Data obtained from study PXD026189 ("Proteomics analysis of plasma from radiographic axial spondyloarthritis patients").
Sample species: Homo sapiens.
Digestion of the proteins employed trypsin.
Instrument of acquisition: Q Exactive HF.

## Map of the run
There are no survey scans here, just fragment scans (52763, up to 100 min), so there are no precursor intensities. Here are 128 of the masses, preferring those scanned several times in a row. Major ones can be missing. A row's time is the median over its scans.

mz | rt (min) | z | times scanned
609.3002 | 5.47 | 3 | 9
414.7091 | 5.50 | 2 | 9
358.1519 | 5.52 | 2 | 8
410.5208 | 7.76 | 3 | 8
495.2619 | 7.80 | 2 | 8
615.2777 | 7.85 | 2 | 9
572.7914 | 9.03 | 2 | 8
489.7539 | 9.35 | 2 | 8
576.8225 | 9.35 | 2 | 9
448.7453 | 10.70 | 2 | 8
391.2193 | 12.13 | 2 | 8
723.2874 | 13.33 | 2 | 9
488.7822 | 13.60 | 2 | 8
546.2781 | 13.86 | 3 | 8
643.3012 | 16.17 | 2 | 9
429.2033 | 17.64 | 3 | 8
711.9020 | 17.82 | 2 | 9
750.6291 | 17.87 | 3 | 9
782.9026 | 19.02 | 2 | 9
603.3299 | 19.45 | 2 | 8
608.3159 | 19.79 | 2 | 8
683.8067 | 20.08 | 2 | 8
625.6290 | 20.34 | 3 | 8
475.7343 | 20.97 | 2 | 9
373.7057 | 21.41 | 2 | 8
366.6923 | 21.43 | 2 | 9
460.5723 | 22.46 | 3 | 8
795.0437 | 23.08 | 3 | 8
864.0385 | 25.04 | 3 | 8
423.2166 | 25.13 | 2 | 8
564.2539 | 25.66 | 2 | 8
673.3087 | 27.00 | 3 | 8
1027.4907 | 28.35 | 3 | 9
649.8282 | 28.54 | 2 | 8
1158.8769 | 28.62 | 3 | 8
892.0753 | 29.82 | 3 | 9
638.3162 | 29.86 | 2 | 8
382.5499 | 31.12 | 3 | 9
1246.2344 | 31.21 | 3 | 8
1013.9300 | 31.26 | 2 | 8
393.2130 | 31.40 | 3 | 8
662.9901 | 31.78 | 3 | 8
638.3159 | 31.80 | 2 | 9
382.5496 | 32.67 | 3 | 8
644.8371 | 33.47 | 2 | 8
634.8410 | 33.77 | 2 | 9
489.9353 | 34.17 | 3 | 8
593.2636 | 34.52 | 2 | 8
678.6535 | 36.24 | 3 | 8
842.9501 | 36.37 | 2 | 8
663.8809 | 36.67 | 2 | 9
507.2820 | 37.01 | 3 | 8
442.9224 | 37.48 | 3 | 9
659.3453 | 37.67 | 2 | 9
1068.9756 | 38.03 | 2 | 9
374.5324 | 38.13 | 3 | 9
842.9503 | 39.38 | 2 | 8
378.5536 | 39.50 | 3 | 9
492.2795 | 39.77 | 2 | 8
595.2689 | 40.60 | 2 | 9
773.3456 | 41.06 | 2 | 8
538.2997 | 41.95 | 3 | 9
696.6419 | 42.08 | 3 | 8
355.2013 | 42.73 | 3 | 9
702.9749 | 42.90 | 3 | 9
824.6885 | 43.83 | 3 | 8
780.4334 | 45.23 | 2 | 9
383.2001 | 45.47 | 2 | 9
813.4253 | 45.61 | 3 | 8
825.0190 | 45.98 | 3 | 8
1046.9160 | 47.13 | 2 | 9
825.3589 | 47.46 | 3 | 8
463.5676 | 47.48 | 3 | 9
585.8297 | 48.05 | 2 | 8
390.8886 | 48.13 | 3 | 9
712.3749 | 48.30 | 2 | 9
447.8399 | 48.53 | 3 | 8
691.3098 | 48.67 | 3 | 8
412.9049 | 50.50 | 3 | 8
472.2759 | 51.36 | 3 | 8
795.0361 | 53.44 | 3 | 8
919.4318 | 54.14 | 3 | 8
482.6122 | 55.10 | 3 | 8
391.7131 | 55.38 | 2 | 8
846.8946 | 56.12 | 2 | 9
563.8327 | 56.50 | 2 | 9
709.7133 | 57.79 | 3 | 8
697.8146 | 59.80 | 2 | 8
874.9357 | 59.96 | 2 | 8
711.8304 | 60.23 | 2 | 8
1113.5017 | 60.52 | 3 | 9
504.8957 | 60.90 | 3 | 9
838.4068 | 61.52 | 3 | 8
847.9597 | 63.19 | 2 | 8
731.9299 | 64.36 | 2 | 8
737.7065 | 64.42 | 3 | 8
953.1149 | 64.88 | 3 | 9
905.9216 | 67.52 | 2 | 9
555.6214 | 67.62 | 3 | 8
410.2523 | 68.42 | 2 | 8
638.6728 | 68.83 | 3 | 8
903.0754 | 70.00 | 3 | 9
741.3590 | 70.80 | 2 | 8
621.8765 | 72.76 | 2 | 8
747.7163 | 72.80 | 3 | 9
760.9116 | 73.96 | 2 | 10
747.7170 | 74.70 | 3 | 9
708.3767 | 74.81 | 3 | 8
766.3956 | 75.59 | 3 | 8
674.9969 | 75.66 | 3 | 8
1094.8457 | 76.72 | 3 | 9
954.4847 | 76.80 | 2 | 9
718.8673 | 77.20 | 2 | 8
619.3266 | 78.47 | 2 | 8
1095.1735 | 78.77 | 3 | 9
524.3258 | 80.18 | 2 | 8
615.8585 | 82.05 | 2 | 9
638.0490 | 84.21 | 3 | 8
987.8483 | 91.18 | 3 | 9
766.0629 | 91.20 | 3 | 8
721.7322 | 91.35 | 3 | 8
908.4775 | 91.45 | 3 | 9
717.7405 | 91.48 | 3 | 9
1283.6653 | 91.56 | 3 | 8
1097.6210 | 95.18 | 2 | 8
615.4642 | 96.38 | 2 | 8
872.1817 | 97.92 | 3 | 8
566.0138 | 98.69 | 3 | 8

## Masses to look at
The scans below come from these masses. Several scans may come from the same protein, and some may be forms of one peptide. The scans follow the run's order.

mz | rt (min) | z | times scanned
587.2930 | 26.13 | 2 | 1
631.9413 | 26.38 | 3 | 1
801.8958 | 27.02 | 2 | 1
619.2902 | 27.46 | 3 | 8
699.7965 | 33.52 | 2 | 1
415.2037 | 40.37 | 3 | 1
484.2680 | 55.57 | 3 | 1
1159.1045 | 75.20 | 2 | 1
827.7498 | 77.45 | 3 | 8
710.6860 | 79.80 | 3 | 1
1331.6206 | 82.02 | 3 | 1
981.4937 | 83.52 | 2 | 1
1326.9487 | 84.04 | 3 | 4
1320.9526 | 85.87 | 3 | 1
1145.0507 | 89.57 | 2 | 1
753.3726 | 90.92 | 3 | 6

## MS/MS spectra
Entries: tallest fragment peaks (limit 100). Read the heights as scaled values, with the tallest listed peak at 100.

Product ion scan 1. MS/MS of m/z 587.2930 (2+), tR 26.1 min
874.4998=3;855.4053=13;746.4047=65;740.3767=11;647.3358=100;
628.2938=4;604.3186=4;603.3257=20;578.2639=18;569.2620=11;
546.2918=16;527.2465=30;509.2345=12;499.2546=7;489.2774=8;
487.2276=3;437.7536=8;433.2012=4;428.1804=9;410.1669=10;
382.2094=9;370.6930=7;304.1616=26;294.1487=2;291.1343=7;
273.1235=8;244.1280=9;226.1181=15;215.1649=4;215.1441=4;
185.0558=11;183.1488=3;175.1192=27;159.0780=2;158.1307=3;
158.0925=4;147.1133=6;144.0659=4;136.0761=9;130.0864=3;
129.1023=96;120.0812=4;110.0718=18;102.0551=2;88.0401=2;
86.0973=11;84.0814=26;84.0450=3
Shortlist:
1) SD[-18.0106]DKVTLEER [tentative, 60%]
2) S[-18.0106]DDKVTLEER [speculative, 20%]
3) SDD[-18.0106]KVTLEER [speculative, 10%]
The doubt is over which residue is modified.
Source protein: Complement C3 (C3, P01024)
Fragment ions, assuming the first: 175.12: y1; 304.16: y2; 433.20: y3; 546.29: y4; 647.34: y5; 746.40: y6; 874.50: y7; 437.75: y7++; 185.06: b2; 428.18: b4; 527.25: b5; 628.29: b6; 158.09: y1-NH3; 410.17: b4-H2O; 509.23: b5-H2O; 499.25: a5; 244.13: internal DK; 84.05: Imm-E-H2O; 84.08: Imm-K-NH3; 86.10: Imm-L/I; 88.04: Imm-D; 102.06: Imm-E

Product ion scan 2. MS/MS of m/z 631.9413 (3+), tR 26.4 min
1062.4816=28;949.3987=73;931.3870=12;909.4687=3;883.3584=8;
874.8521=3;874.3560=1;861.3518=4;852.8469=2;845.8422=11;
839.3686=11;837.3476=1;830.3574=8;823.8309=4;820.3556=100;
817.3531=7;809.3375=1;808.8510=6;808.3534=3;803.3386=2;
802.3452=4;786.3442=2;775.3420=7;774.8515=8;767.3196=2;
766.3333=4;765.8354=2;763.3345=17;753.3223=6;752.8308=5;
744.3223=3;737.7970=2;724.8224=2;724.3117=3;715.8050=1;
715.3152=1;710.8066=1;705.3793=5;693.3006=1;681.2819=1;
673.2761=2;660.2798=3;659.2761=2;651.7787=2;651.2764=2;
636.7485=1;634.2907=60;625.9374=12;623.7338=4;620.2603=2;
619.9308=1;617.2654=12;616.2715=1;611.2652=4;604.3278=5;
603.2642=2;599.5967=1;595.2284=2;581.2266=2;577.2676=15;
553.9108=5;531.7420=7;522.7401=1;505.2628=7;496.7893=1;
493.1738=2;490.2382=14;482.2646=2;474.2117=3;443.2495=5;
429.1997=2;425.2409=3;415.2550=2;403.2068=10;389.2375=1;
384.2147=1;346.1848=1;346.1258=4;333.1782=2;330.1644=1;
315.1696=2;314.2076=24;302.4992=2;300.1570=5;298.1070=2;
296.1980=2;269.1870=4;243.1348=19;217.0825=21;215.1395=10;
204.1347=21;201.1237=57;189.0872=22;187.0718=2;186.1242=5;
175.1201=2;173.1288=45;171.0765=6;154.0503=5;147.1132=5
Shortlist:
1) SEETKENEGFTVTAEGK + a potassium ion in place of a proton (+37.956 Da) (site open) [good, 90%]
Source protein: Complement C3 (C3, P01024)
Fragment ions: 147.11: y1; 204.13: y2; 333.18: y3; 505.26: y5; 604.33: y6; 705.38: y7; 909.47: y9; 660.28: y12++; 774.85: y14++; 839.37: y15++; 217.08: b2; 346.13: b3; 493.17: b8++; 595.23: b10++; 845.84: b15++; 874.36: b16++; 186.12: y2-H2O; 315.17: y3-H2O; 651.28: y12-H2O++; 715.32: y13-H2O++; 766.33: y14-NH3++; 636.75: b11-H2O++; 189.09: a2; 625.94: prec-H2O+++; 651.78: y12-H2O++ isotope

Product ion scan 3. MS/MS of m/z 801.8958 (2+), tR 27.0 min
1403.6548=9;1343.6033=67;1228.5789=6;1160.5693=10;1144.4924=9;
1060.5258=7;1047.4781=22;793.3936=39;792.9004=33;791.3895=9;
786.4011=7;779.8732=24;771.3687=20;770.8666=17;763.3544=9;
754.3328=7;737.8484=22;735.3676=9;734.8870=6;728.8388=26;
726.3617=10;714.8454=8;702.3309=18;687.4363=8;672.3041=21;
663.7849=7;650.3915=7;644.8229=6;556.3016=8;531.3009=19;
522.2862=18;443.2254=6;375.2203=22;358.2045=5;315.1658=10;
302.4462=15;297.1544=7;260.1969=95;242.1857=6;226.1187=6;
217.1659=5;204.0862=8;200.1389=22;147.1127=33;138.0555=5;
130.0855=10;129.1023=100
Shortlist: not identified

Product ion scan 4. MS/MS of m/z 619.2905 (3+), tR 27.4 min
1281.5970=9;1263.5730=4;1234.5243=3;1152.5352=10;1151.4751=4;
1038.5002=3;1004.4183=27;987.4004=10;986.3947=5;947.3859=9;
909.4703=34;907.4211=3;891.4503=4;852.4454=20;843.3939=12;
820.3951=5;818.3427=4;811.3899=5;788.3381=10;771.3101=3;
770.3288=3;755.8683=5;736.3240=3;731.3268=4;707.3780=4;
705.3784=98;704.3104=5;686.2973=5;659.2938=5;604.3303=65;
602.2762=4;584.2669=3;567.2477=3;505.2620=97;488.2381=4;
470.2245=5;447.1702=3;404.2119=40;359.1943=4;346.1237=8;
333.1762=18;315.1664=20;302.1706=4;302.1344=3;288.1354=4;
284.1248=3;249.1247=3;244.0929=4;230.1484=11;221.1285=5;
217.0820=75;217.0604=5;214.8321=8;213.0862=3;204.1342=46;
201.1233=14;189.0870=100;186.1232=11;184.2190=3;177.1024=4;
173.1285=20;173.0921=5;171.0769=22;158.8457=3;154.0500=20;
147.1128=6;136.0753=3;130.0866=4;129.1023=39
Relative to scan 2, this peptide measures about 37.95 Da lighter. Recurring here: that scan's b3, y1, y2, y3, y5, y6, y7 and y9. Moved by the same mass, divided by the ion's charge: that scan's y14++ to 755.87, y15++ to 820.40.
Shortlist:
1) SEETKENEGFTVTAEGK [firm, 99%]
Source protein: Complement C3 (C3, P01024)
Fragment ions: 147.11: y1; 204.13: y2; 333.18: y3; 404.21: y4; 505.26: y5; 604.33: y6; 705.38: y7; 852.45: y8; 909.47: y9; 1038.50: y10; 1281.60: y12; 755.87: y14++; 820.40: y15++; 217.08: b2; 346.12: b3; 447.17: b4; 288.14: b5++; 704.31: b6; 818.34: b7; 947.39: b8; 1004.42: b9; 1151.48: b10; 129.10: y1-H2O; 130.09: y1-NH3; 186.12: y2-H2O; 315.17: y3-H2O; 488.24: y5-NH3; 891.45: y9-H2O; 1263.57: y12-H2O; 811.39: y15-H2O++; 686.30: b6-H2O; 986.39: b9-H2O; 987.40: b9-NH3; 567.25: b10-H2O++; 1234.52: b11-H2O; 189.09: a2; 173.09: internal TA; 173.13: internal TV-CO; 201.12: internal TV; 221.13: internal FT-CO; 230.15: internal TK; 244.09: internal EN; 249.12: internal FT; 284.12: internal TAE-H2O; 302.13: internal TAE; 302.17: internal TVT; 359.19: internal ETK

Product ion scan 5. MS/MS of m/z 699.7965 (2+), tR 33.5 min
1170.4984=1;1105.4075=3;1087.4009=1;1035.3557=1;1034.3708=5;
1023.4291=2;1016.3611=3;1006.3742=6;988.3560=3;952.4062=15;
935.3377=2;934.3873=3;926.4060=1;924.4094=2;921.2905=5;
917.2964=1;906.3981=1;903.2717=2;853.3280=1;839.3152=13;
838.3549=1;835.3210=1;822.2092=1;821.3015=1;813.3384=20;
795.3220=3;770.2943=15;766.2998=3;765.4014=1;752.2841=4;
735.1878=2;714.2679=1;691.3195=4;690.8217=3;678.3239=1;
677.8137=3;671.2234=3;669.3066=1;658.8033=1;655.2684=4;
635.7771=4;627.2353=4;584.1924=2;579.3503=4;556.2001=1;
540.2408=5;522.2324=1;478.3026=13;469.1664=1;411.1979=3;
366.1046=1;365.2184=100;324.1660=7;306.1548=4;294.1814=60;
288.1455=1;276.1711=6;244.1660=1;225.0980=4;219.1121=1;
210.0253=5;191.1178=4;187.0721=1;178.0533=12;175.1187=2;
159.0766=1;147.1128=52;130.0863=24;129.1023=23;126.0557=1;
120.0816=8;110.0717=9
Shortlist:
1) VSHSEDDC[+47.9847]LAFK [good, 90%]
Source protein: Complement C3 (C3, P01024)
Fragment ions: 147.11: y1; 294.18: y2; 365.22: y3; 478.30: y4; 324.17: b3; 411.20: b4; 540.24: b5; 655.27: b6; 770.29: b7; 921.29: b8; 1034.37: b9; 1105.41: b10; 129.10: y1-H2O; 130.09: y1-NH3; 276.17: y2-H2O; 306.15: b3-H2O; 522.23: b5-H2O; 752.28: b7-H2O; 903.27: b8-H2O; 1016.36: b9-H2O; 1087.40: b10-H2O; 1006.37: a9; 191.12: internal AF-CO; 219.11: internal AF; 225.10: internal SH; 469.17: internal HSED; 110.07: Imm-H; 120.08: Imm-F

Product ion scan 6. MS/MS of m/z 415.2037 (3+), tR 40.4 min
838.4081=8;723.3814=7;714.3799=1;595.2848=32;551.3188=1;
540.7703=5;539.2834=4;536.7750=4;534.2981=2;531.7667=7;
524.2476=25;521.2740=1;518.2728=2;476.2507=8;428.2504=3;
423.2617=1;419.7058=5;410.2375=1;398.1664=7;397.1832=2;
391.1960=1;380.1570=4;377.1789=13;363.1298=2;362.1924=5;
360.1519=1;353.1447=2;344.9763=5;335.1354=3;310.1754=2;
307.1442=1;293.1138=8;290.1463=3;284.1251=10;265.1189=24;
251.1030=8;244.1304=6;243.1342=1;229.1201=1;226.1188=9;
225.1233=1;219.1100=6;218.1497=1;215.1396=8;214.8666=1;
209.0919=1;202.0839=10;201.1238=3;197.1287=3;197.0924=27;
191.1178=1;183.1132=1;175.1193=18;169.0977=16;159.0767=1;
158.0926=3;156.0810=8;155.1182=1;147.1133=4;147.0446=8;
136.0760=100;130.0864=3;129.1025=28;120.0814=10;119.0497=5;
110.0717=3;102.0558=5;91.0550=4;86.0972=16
Shortlist:
1) YELDKAFSDR [firm, 99%]
Source protein: Complement C3 (C3, P01024)
Fragment ions: 175.12: y1; 290.15: y2; 377.18: y3; 524.25: y4; 595.28: y5; 723.38: y6; 362.19: y6++; 838.41: y7; 419.71: y7++; 476.25: y8++; 540.77: y9++; 293.11: b2; 158.09: y1-NH3; 360.15: y3-NH3; 531.77: y9-H2O++; 265.12: a2; 201.12: internal LD-CO; 215.14: internal EL-CO; 225.12: internal EL-H2O; 229.12: internal LD; 243.13: internal EL; 244.13: internal DK; 428.25: internal LDKA; 86.10: Imm-L/I; 102.06: Imm-E; 120.08: Imm-F; 136.08: Imm-Y

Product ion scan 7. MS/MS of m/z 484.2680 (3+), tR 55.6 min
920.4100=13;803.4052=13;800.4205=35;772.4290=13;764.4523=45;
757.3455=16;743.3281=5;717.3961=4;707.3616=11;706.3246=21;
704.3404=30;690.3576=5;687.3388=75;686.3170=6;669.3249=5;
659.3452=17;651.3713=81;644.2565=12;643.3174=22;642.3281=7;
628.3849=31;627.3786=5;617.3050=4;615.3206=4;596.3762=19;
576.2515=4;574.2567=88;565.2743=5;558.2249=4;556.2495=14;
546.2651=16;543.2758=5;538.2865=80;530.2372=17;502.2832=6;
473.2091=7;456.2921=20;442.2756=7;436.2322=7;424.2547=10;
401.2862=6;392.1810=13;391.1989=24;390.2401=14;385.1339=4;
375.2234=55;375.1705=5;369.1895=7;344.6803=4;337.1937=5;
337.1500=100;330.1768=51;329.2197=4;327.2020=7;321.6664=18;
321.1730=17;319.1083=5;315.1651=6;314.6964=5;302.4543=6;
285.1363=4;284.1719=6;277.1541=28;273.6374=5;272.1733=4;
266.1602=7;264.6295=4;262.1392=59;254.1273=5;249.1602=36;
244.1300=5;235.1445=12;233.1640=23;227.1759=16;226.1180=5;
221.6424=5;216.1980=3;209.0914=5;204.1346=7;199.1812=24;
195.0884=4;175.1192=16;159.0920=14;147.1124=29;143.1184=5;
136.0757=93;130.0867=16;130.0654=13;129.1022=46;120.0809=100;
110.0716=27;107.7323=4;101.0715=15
Shortlist:
1) SDRNTLIIYLDK [firm, 99%]
Source protein: Complement C3 (C3, P01024)
Fragment ions: 147.11: y1; 262.14: y2; 375.22: y3; 538.29: y4; 651.37: y5; 764.45: y6; 473.21: b4; 574.26: b5; 687.34: b6; 800.42: b7; 129.10: y1-H2O; 130.09: y1-NH3; 244.13: y2-H2O; 556.25: b5-H2O; 669.32: b6-H2O; 546.27: a5; 659.35: a6; 772.43: a7; 390.24: internal IIY; 392.18: internal YLD; 136.08: Imm-Y

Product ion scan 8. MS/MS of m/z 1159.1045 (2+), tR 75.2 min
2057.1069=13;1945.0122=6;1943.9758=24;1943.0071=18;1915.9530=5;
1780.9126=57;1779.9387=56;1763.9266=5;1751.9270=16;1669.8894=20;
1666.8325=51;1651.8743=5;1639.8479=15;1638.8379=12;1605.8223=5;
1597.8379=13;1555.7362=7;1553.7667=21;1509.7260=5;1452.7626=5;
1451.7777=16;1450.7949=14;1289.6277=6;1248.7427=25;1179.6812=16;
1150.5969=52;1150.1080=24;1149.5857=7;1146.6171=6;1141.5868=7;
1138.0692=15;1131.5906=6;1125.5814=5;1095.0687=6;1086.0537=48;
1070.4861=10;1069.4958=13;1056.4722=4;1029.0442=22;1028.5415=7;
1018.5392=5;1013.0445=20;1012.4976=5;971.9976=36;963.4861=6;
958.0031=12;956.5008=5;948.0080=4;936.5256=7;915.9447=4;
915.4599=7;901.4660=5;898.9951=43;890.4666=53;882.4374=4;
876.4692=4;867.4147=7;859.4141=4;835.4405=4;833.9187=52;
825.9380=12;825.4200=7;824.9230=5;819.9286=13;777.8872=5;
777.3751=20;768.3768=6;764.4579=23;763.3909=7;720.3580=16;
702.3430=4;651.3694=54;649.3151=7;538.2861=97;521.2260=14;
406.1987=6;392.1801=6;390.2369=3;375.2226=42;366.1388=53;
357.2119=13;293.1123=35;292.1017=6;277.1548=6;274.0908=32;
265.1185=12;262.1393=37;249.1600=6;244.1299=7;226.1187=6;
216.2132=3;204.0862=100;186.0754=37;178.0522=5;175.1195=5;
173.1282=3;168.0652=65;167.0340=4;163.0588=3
Against scan 7, this peptide measures about 866.41 Da heavier. Recurring here: scan 7's y2, y3, y4, y5 and y6. Shifted by that mass: scan 7's b6 to 1553.77 (b13 here), b7 to 1666.83 (b14 here).
Shortlist:
1) YELDKAFSDRNTLIIYLDK [firm, 99%]
Source protein: Complement C3 (C3, P01024)
Fragment ions: 262.14: y2; 375.22: y3; 538.29: y4; 651.37: y5; 764.46: y6; 1248.74: y10; 1450.79: y12; 1597.84: y13; 899.00: y15++; 956.50: y16++; 1013.04: y17++; 293.11: b2; 406.20: b3; 521.23: b4; 649.32: b5; 720.36: b6; 867.41: b7; 1069.50: b9; 1553.77: b13; 777.38: b13++; 1666.83: b14; 833.92: b14++; 1779.94: b15; 890.47: b15++; 1943.01: b16; 972.00: b16++; 1028.54: b17++; 1086.05: b18++; 244.13: y2-H2O; 357.21: y3-H2O; 1651.87: y14-NH3; 825.94: y14-H2O++; 948.01: y16-NH3++; 702.34: b6-H2O; 768.38: b13-H2O++; 824.92: b14-H2O++; 825.42: b14-NH3++; 963.49: b16-NH3++; 265.12: a2; 1638.84: a14; 1751.93: a15; 1150.11: prec-H2O++; 1150.60: prec-NH3++; 249.16: internal IY-CO; 277.15: internal IY; 390.24: internal IIY; 392.18: internal YLD; 1639.85: a14 isotope

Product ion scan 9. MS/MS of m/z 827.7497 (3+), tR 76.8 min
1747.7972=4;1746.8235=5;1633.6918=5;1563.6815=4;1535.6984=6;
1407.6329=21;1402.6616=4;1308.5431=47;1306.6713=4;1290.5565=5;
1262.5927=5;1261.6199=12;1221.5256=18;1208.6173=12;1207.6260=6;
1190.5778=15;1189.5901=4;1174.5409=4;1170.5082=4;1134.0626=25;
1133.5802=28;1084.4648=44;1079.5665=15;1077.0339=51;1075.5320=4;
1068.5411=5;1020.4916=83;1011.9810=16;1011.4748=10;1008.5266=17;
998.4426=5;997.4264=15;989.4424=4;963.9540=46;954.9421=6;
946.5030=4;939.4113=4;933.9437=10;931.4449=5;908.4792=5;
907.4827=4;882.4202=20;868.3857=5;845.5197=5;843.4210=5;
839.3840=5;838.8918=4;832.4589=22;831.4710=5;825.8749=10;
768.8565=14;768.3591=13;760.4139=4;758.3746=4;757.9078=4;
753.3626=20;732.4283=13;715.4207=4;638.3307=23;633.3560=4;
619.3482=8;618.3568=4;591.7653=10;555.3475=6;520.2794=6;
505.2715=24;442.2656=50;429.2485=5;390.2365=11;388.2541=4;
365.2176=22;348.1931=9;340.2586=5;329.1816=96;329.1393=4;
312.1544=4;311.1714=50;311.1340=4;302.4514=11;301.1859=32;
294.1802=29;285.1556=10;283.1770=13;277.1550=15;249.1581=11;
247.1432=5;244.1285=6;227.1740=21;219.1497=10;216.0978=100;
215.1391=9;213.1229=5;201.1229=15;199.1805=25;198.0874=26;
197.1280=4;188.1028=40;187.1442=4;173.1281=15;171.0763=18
Shortlist:
1) NTLIIYLDKVSHSEDDC[+57.0215]LAFK [firm, 99%]
Source protein: Complement C3 (C3, P01024)
Fragment ions: 294.18: y2; 365.22: y3; 638.33: y5; 753.36: y6; 868.39: y7; 997.43: y8; 1084.46: y9; 1221.53: y10; 1308.54: y11; 1407.63: y12; 1535.70: y13; 768.36: y13++; 825.87: y14++; 882.42: y15++; 963.95: y16++; 1020.49: y17++; 1077.03: y18++; 1133.58: y19++; 216.10: b2; 329.18: b3; 442.27: b4; 555.35: b5; 277.16: y2-NH3; 348.19: y3-NH3; 1290.56: y11-H2O; 1633.69: y14-NH3; 1746.82: y15-NH3; 954.94: y16-H2O++; 1011.47: y17-H2O++; 1011.98: y17-NH3++; 198.09: b2-H2O; 311.17: b3-H2O; 312.15: b3-NH3; 188.10: a2; 301.19: a3; 187.14: internal TL-CO; 197.13: internal TL-H2O; 199.18: internal LI-CO; 215.14: internal TL; 227.17: internal LI; 244.13: internal DK; 340.26: internal LII; 390.24: internal IIY; 520.28: internal YLDK; 768.86: y13++ isotope

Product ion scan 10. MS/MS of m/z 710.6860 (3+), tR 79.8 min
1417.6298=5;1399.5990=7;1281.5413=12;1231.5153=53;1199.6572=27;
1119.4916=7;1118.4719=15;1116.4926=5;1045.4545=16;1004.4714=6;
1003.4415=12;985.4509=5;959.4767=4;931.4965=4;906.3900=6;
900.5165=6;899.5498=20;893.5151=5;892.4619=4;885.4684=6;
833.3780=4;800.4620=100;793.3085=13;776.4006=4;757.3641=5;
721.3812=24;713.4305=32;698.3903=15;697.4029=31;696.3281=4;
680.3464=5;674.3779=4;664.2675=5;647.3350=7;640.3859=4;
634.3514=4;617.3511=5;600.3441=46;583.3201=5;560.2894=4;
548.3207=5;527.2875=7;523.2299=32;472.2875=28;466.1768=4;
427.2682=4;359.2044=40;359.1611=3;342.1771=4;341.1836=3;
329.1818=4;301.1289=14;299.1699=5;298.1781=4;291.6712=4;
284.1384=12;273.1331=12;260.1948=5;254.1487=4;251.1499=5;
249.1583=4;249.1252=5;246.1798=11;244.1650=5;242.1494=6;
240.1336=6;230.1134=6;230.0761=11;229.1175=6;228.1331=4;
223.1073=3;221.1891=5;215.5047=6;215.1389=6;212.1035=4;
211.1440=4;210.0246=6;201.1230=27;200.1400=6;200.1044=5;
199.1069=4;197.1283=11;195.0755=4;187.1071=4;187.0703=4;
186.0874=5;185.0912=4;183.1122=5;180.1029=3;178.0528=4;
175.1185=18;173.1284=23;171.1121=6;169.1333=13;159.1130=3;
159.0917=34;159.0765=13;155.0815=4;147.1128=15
Shortlist:
1) DAPDHQELN[-17.0265]LDVSLQLPSR [fair, 70%]
Source protein: Complement C3 (C3, P01024), if the peptide is right
Fragment ions: 175.12: y1; 359.20: y3; 180.10: y3++; 472.29: y4; 600.34: y5; 713.43: y6; 800.46: y7; 187.07: b2; 664.27: b6; 793.31: b7; 906.39: b8; 1116.49: b10; 1231.52: b11; 1417.63: b13; 342.18: y3-NH3; 228.13: y4-NH3++; 583.32: y5-NH3; 291.67: y5-H2O++; 1399.60: b13-H2O; 159.08: a2; 298.18: internal LPS; 329.18: internal SLQ

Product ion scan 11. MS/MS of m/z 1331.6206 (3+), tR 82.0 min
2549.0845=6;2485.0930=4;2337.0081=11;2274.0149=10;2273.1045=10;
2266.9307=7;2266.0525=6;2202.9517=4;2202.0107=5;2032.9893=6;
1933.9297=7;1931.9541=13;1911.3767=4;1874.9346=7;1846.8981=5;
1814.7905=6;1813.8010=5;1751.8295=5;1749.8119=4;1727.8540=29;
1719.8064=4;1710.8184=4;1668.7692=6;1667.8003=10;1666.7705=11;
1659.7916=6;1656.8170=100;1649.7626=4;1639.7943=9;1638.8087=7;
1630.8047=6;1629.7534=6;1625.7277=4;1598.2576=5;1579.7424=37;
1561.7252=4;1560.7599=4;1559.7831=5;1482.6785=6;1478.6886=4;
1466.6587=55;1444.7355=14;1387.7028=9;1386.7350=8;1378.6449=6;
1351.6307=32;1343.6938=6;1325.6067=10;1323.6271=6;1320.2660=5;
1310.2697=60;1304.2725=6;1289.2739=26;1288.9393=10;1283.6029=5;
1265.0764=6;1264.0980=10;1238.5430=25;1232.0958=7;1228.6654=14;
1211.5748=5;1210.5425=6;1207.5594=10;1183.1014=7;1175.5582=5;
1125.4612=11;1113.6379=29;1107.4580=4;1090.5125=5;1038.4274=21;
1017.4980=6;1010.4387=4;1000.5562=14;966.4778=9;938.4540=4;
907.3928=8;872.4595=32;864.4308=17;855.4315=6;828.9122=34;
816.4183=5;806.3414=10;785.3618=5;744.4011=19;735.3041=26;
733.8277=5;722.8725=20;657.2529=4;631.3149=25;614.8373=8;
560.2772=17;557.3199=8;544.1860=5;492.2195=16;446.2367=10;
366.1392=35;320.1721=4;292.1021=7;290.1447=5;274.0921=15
Shortlist:
1) YRGDQDATMSILDISM[+15.9949]M[+15.9949]TGFAPDTDDLKQLANGVDR [firm, 99%]
Source protein: Complement C3 (C3, P01024)
Fragment ions: 290.14: y2; 446.24: y4; 560.28: y5; 631.31: y6; 744.40: y7; 872.46: y8; 1000.56: y9; 1113.64: y10; 557.32: y10++; 1228.67: y11; 614.84: y11++; 1343.69: y12; 1444.74: y13; 722.87: y13++; 1559.78: y14; 1656.82: y15; 828.91: y15++; 1727.85: y16; 864.43: y16++; 1874.93: y17; 1931.95: y18; 966.48: y18++; 2032.99: y19; 1090.51: y20++; 1207.56: y22++; 1264.10: y23++; 1629.75: y30++; 320.17: b2; 492.22: b4; 735.30: b6; 806.34: b7; 907.39: b8; 1038.43: b9; 1125.46: b10; 1238.54: b11; 1351.63: b12; 1466.66: b13; 733.83: b13++; 1579.74: b14; 1666.77: b15; 1813.80: b16; 2337.01: b21; 2549.08: b23; 855.43: y8-NH3; 1638.81: y15-H2O; 1639.79: y15-NH3; 1710.82: y16-NH3; 1175.56: y22-CH4SO++; 1232.10: y23-CH4SO++; 1107.46: b10-H2O; 1561.73: b14-H2O; 1649.76: b15-NH3; 1749.81: b16-CH4SO; 2485.09: b23-CH4SO; 1010.44: a9; 1323.63: a12; 1325.61: prec-H2O+++; 544.19: internal PDTDD; 1814.79: b16 isotope

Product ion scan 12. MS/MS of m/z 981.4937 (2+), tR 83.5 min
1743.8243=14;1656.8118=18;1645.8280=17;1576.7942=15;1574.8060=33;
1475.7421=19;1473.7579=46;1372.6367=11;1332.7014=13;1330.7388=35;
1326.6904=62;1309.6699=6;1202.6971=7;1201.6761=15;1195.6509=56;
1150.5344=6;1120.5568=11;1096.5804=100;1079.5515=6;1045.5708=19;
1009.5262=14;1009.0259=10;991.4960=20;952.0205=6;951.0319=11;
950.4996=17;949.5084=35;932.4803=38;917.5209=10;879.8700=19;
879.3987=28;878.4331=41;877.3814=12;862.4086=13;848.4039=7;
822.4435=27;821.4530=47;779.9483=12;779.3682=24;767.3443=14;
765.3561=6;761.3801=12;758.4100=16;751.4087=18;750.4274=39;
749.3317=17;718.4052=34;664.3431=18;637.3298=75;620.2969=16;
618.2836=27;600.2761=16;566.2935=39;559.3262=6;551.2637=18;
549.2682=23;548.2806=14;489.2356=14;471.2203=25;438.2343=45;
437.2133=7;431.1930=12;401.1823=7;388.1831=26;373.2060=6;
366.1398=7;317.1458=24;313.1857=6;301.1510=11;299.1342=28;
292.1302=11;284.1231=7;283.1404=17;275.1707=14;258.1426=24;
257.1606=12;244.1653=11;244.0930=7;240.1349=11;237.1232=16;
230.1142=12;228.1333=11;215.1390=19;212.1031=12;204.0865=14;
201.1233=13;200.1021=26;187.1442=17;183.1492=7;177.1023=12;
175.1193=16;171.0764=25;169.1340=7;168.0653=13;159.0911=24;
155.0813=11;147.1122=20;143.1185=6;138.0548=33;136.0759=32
Shortlist:
1) STQATFMVFQALAQYQK [firm, 99%]
Source protein: Complement C3 (C3, P01024)
Fragment ions: 147.11: y1; 275.17: y2; 438.23: y3; 566.29: y4; 637.33: y5; 821.45: y7; 949.51: y8; 1096.58: y9; 1195.65: y10; 1326.69: y11; 1473.76: y12; 1574.81: y13; 1645.83: y14; 317.15: b3; 388.18: b4; 489.24: b5; 767.34: b7; 257.16: y2-H2O; 258.14: y2-NH3; 548.28: y4-H2O; 549.27: y4-NH3; 620.30: y5-NH3; 932.48: y8-NH3; 1079.55: y9-NH3; 1309.67: y11-NH3; 171.08: b2-H2O; 299.13: b3-H2O; 471.22: b5-H2O; 618.28: b6-H2O; 749.33: b7-H2O; 848.40: b8-H2O; 200.10: internal QA; 212.10: internal TQ-H2O; 230.11: internal TQ; 283.14: internal TQA-H2O; 292.13: internal QY; 301.15: internal TQA; 313.19: internal QAL; 136.08: Imm-Y

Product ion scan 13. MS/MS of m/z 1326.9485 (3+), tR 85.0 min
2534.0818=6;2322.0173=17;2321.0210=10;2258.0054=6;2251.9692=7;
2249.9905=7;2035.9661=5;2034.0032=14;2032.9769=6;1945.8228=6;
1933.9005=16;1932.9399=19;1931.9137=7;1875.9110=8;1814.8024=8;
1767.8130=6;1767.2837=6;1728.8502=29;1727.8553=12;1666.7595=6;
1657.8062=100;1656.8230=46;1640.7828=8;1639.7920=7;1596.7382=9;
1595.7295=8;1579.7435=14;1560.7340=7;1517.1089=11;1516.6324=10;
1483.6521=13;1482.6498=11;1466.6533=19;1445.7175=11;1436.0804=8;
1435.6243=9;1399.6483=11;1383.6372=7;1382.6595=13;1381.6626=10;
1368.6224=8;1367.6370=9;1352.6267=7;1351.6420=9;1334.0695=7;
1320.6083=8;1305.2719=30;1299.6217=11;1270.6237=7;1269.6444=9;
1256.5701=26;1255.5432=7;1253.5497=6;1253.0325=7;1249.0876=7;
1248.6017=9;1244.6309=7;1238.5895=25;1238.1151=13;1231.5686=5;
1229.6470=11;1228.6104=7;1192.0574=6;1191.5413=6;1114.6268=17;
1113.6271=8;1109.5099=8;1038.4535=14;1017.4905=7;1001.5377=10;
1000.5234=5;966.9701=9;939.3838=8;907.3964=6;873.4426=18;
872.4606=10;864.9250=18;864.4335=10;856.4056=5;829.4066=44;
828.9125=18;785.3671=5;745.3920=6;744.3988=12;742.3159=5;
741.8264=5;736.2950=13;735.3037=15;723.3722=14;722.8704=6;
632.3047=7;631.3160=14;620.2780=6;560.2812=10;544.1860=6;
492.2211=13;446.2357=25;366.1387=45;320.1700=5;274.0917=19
Shortlist:
1) YRGDQDATM[+15.9949]SILDISMMTGFAPDTDDLKQ[+0.9840]LANGVDR isolated at M+1 [good, 90%]
Source protein: Complement C3 (C3, P01024)
Fragment ions: 446.24: y4; 560.28: y5; 631.32: y6; 744.40: y7; 873.44: y8; 1001.54: y9; 1114.63: y10; 1229.65: y11; 1445.72: y13; 723.37: y13++; 1560.73: y14; 1657.81: y15; 829.41: y15++; 1728.85: y16; 864.93: y16++; 1875.91: y17; 1932.94: y18; 966.97: y18++; 2034.00: y19; 1017.49: y19++; 1192.06: y22++; 1248.60: y23++; 320.17: b2; 492.22: b4; 620.28: b5; 735.30: b6; 907.40: b8; 1367.64: b12; 1482.65: b13; 741.83: b13++; 1595.73: b14; 2249.99: b20; 2321.02: b21; 856.41: y8-NH3; 1639.79: y15-H2O; 1640.78: y15-NH3; 1305.27: prec-CH4SO+++; 1320.61: prec-H2O+++; 544.19: internal PDTDD; 1483.65: b13 isotope; 1596.74: b14 isotope; 2322.02: b21 isotope

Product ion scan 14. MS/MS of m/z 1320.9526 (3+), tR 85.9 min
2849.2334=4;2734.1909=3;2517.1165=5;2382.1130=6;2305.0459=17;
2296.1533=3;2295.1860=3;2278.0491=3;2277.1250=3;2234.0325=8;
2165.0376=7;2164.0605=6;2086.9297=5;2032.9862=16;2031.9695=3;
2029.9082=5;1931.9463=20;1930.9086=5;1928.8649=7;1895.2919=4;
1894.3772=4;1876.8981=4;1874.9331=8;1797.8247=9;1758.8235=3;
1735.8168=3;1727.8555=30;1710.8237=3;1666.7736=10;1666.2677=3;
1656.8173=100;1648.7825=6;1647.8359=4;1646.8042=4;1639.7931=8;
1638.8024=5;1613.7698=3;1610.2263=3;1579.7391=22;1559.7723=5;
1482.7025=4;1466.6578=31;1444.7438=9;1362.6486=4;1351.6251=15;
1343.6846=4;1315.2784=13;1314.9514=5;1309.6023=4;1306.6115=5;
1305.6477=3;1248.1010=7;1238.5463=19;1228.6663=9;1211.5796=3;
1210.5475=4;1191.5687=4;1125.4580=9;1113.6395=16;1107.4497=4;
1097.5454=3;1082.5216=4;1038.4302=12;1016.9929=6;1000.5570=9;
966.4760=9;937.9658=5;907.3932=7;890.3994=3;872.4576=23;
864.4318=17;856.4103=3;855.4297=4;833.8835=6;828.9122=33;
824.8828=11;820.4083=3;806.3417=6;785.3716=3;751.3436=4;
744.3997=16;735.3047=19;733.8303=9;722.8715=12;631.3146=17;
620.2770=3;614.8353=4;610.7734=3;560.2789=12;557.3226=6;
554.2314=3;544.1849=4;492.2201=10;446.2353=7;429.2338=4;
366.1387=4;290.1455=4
Compared with scan 11, the neutral mass is about 32.00 Da lighter. Recurring here: scan 11's y15, y15++, y16, y16++, y17, y18, y18++ and y19. Moved by the same mass, divided by the ion's charge: scan 11's b21 to 2305.05, b23 to 2517.12, y22++ to 1191.57, y23++ to 1248.10, y30++ to 1613.77.
Shortlist:
1) YRGDQDATMSILDISMMTGFAPDTDDLKQLANGVDR [firm, 99%]
Source protein: Complement C3 (C3, P01024)
Fragment ions: 290.15: y2; 446.24: y4; 560.28: y5; 631.31: y6; 744.40: y7; 872.46: y8; 1000.56: y9; 1113.64: y10; 557.32: y10++; 1228.67: y11; 614.84: y11++; 1343.68: y12; 1444.74: y13; 722.87: y13++; 1559.77: y14; 1656.82: y15; 828.91: y15++; 1727.86: y16; 864.43: y16++; 1874.93: y17; 937.97: y17++; 1931.95: y18; 966.48: y18++; 2032.99: y19; 1016.99: y19++; 2164.06: y20; 1082.52: y20++; 2382.11: y22; 1191.57: y22++; 1248.10: y23++; 1613.77: y30++; 492.22: b4; 620.28: b5; 735.30: b6; 806.34: b7; 907.39: b8; 1038.43: b9; 1125.46: b10; 1238.55: b11; 1351.63: b12; 1466.66: b13; 733.83: b13++; 1579.74: b14; 1666.77: b15; 833.88: b15++; 1797.82: b16; 1928.86: b17; 2029.91: b18; 2086.93: b19; 2305.05: b21; 2517.12: b23; 855.43: y8-NH3; 1638.80: y15-H2O; 1639.79: y15-NH3; 820.41: y15-NH3++; 1710.82: y16-NH3; 2278.05: y21-NH3; 1107.45: b10-H2O; 554.23: b10-H2O++; 610.77: b11-H2O++; 1648.78: b15-H2O; 824.88: b15-H2O++; 890.40: b16-H2O++; 1210.55: a11; 1314.95: prec-H2O+++; 1315.28: prec-NH3+++; 429.23: internal SILD; 544.18: internal PDTDD

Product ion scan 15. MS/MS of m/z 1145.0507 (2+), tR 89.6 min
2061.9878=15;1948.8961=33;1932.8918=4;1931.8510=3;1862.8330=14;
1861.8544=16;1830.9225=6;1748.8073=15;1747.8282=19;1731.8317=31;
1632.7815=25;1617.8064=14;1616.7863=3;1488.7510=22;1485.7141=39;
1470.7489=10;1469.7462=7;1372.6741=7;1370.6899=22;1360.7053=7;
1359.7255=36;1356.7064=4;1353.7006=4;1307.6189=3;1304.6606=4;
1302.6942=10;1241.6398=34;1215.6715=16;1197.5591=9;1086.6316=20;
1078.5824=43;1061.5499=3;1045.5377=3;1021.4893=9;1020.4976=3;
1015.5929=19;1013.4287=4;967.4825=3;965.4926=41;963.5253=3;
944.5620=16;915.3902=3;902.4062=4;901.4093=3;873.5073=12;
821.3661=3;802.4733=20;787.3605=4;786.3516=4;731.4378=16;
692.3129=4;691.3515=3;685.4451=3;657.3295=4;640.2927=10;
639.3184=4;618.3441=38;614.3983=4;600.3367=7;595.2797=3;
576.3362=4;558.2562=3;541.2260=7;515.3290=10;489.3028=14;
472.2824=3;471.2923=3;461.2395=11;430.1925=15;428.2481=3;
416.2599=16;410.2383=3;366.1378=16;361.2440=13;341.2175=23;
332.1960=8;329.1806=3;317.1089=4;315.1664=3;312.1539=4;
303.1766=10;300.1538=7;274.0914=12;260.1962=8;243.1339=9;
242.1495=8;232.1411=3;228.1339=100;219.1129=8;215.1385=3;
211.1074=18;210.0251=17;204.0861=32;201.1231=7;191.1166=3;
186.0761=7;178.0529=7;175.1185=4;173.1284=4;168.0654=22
Shortlist:
1) VQLSNDFDEYIM[+31.9898]AIEQTIK [good, 90%]
Source protein: Complement C3 (C3, P01024)
Fragment ions: 260.20: y2; 361.24: y3; 489.30: y4; 618.34: y5; 731.44: y6; 802.47: y7; 965.49: y8; 1078.58: y9; 1241.64: y10; 1370.69: y11; 1485.71: y12; 1632.78: y13; 1747.83: y14; 1861.85: y15; 1948.90: y16; 2061.99: y17; 228.13: b2; 341.22: b3; 428.25: b4; 657.33: b6; 471.29: y4-H2O; 472.28: y4-NH3; 600.34: y5-H2O; 1061.55: y9-NH3; 1931.85: y16-NH3; 211.11: b2-NH3; 410.24: b4-H2O; 639.32: b6-H2O; 640.29: b6-NH3; 787.36: b7-NH3; 901.41: b8-H2O; 173.13: internal LS-CO; 201.12: internal LS; 215.14: internal TI; 242.15: internal QL; 243.13: internal IE; 315.17: internal LSN; 317.11: internal SND; 329.18: internal QLS; 430.19: internal LSND; 461.24: internal IM[+31.9898]AI; 902.41: b8-H2O isotope

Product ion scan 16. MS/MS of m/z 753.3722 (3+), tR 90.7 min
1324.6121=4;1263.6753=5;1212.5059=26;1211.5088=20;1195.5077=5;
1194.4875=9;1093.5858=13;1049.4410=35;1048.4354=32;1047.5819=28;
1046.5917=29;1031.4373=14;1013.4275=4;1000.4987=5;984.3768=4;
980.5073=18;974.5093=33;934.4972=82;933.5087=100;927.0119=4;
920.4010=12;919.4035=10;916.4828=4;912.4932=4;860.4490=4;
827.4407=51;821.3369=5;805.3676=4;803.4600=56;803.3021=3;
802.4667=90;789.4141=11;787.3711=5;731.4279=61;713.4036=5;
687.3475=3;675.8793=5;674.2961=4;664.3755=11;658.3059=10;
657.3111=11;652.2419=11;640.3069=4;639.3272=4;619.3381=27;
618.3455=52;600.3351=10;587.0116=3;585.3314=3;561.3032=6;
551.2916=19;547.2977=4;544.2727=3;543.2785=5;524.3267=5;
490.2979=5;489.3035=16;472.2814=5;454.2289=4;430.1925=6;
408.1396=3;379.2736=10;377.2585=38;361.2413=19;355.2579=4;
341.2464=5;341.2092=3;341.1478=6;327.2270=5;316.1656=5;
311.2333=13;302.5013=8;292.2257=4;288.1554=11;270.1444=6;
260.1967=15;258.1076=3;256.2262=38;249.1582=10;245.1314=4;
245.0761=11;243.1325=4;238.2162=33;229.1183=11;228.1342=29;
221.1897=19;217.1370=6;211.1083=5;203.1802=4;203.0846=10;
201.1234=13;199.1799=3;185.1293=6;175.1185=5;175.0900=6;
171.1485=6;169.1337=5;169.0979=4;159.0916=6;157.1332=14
Relative to scan 15, the neutral mass is about 30.99 Da lighter. The peaks in common include scan 15's b2, y2, y3, y4, y5, y6 and y7.
Shortlist:
1) VQLSN[+0.9840]DFDEYIMAIEQTIK [good, 85%]
2) VQ[+0.9840]LSNDFDEYIMAIEQTIK [speculative, 10%]
The doubt is over which residue is modified.
Source protein: Complement C3 (C3, P01024)
Fragment ions, assuming the first: 260.20: y2; 361.24: y3; 489.30: y4; 618.35: y5; 731.43: y6; 802.47: y7; 933.51: y8; 1046.59: y9; 228.13: b2; 543.28: b5; 658.31: b6; 805.37: b7; 920.40: b8; 1049.44: b9; 1212.51: b10; 472.28: y4-NH3; 600.34: y5-H2O; 916.48: y8-NH3; 211.11: b2-NH3; 1031.44: b9-H2O; 1194.49: b10-H2O; 408.14: internal DEY

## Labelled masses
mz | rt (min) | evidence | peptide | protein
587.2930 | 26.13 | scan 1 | SD[-18.0106]DKVTLEER (site uncertain) | C3
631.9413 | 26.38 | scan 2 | SEETKENEGFTVTAEGK with a potassium ion in place of a proton (+37.956 Da) (unlocalised) | C3
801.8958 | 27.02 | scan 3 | no label | -
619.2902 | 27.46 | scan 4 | SEETKENEGFTVTAEGK | C3
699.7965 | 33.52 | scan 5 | VSHSEDDC[+47.9847]LAFK | C3
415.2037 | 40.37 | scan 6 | YELDKAFSDR | C3
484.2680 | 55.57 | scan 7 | SDRNTLIIYLDK | C3
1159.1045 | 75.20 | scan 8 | YELDKAFSDRNTLIIYLDK | C3
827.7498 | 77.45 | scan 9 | NTLIIYLDKVSHSEDDC[+57.0215]LAFK | C3
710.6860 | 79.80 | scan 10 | DAPDHQELN[-17.0265]LDVSLQLPSR (uncertain) | C3, if the peptide is right
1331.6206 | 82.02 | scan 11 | YRGDQDATMSILDISM[+15.9949]M[+15.9949]TGFAPDTDDLKQLANGVDR | C3
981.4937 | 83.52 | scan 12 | STQATFMVFQALAQYQK | C3
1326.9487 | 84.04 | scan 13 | YRGDQDATM[+15.9949]SILDISMMTGFAPDTDDLKQ[+0.9840]LANGVDR isolated at M+1 | C3
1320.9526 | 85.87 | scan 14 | YRGDQDATMSILDISMMTGFAPDTDDLKQLANGVDR | C3
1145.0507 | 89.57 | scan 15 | VQLSNDFDEYIM[+31.9898]AIEQTIK | C3
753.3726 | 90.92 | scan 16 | VQLSN[+0.9840]DFDEYIMAIEQTIK (site uncertain) | C3

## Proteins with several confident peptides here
- Scans 1, 2, 4, 5, 6, 7, 8, 9, 11, 12, 13, 14, 15 and 16: 10 peptides of Complement C3 (C3, P01024). These scans cover residues 1268-1284, 1321-1337, 1392-1427, 1432-1462, 1523-1532 and 1552-1570 of its 1663 residues. Scan 10 may belong here too.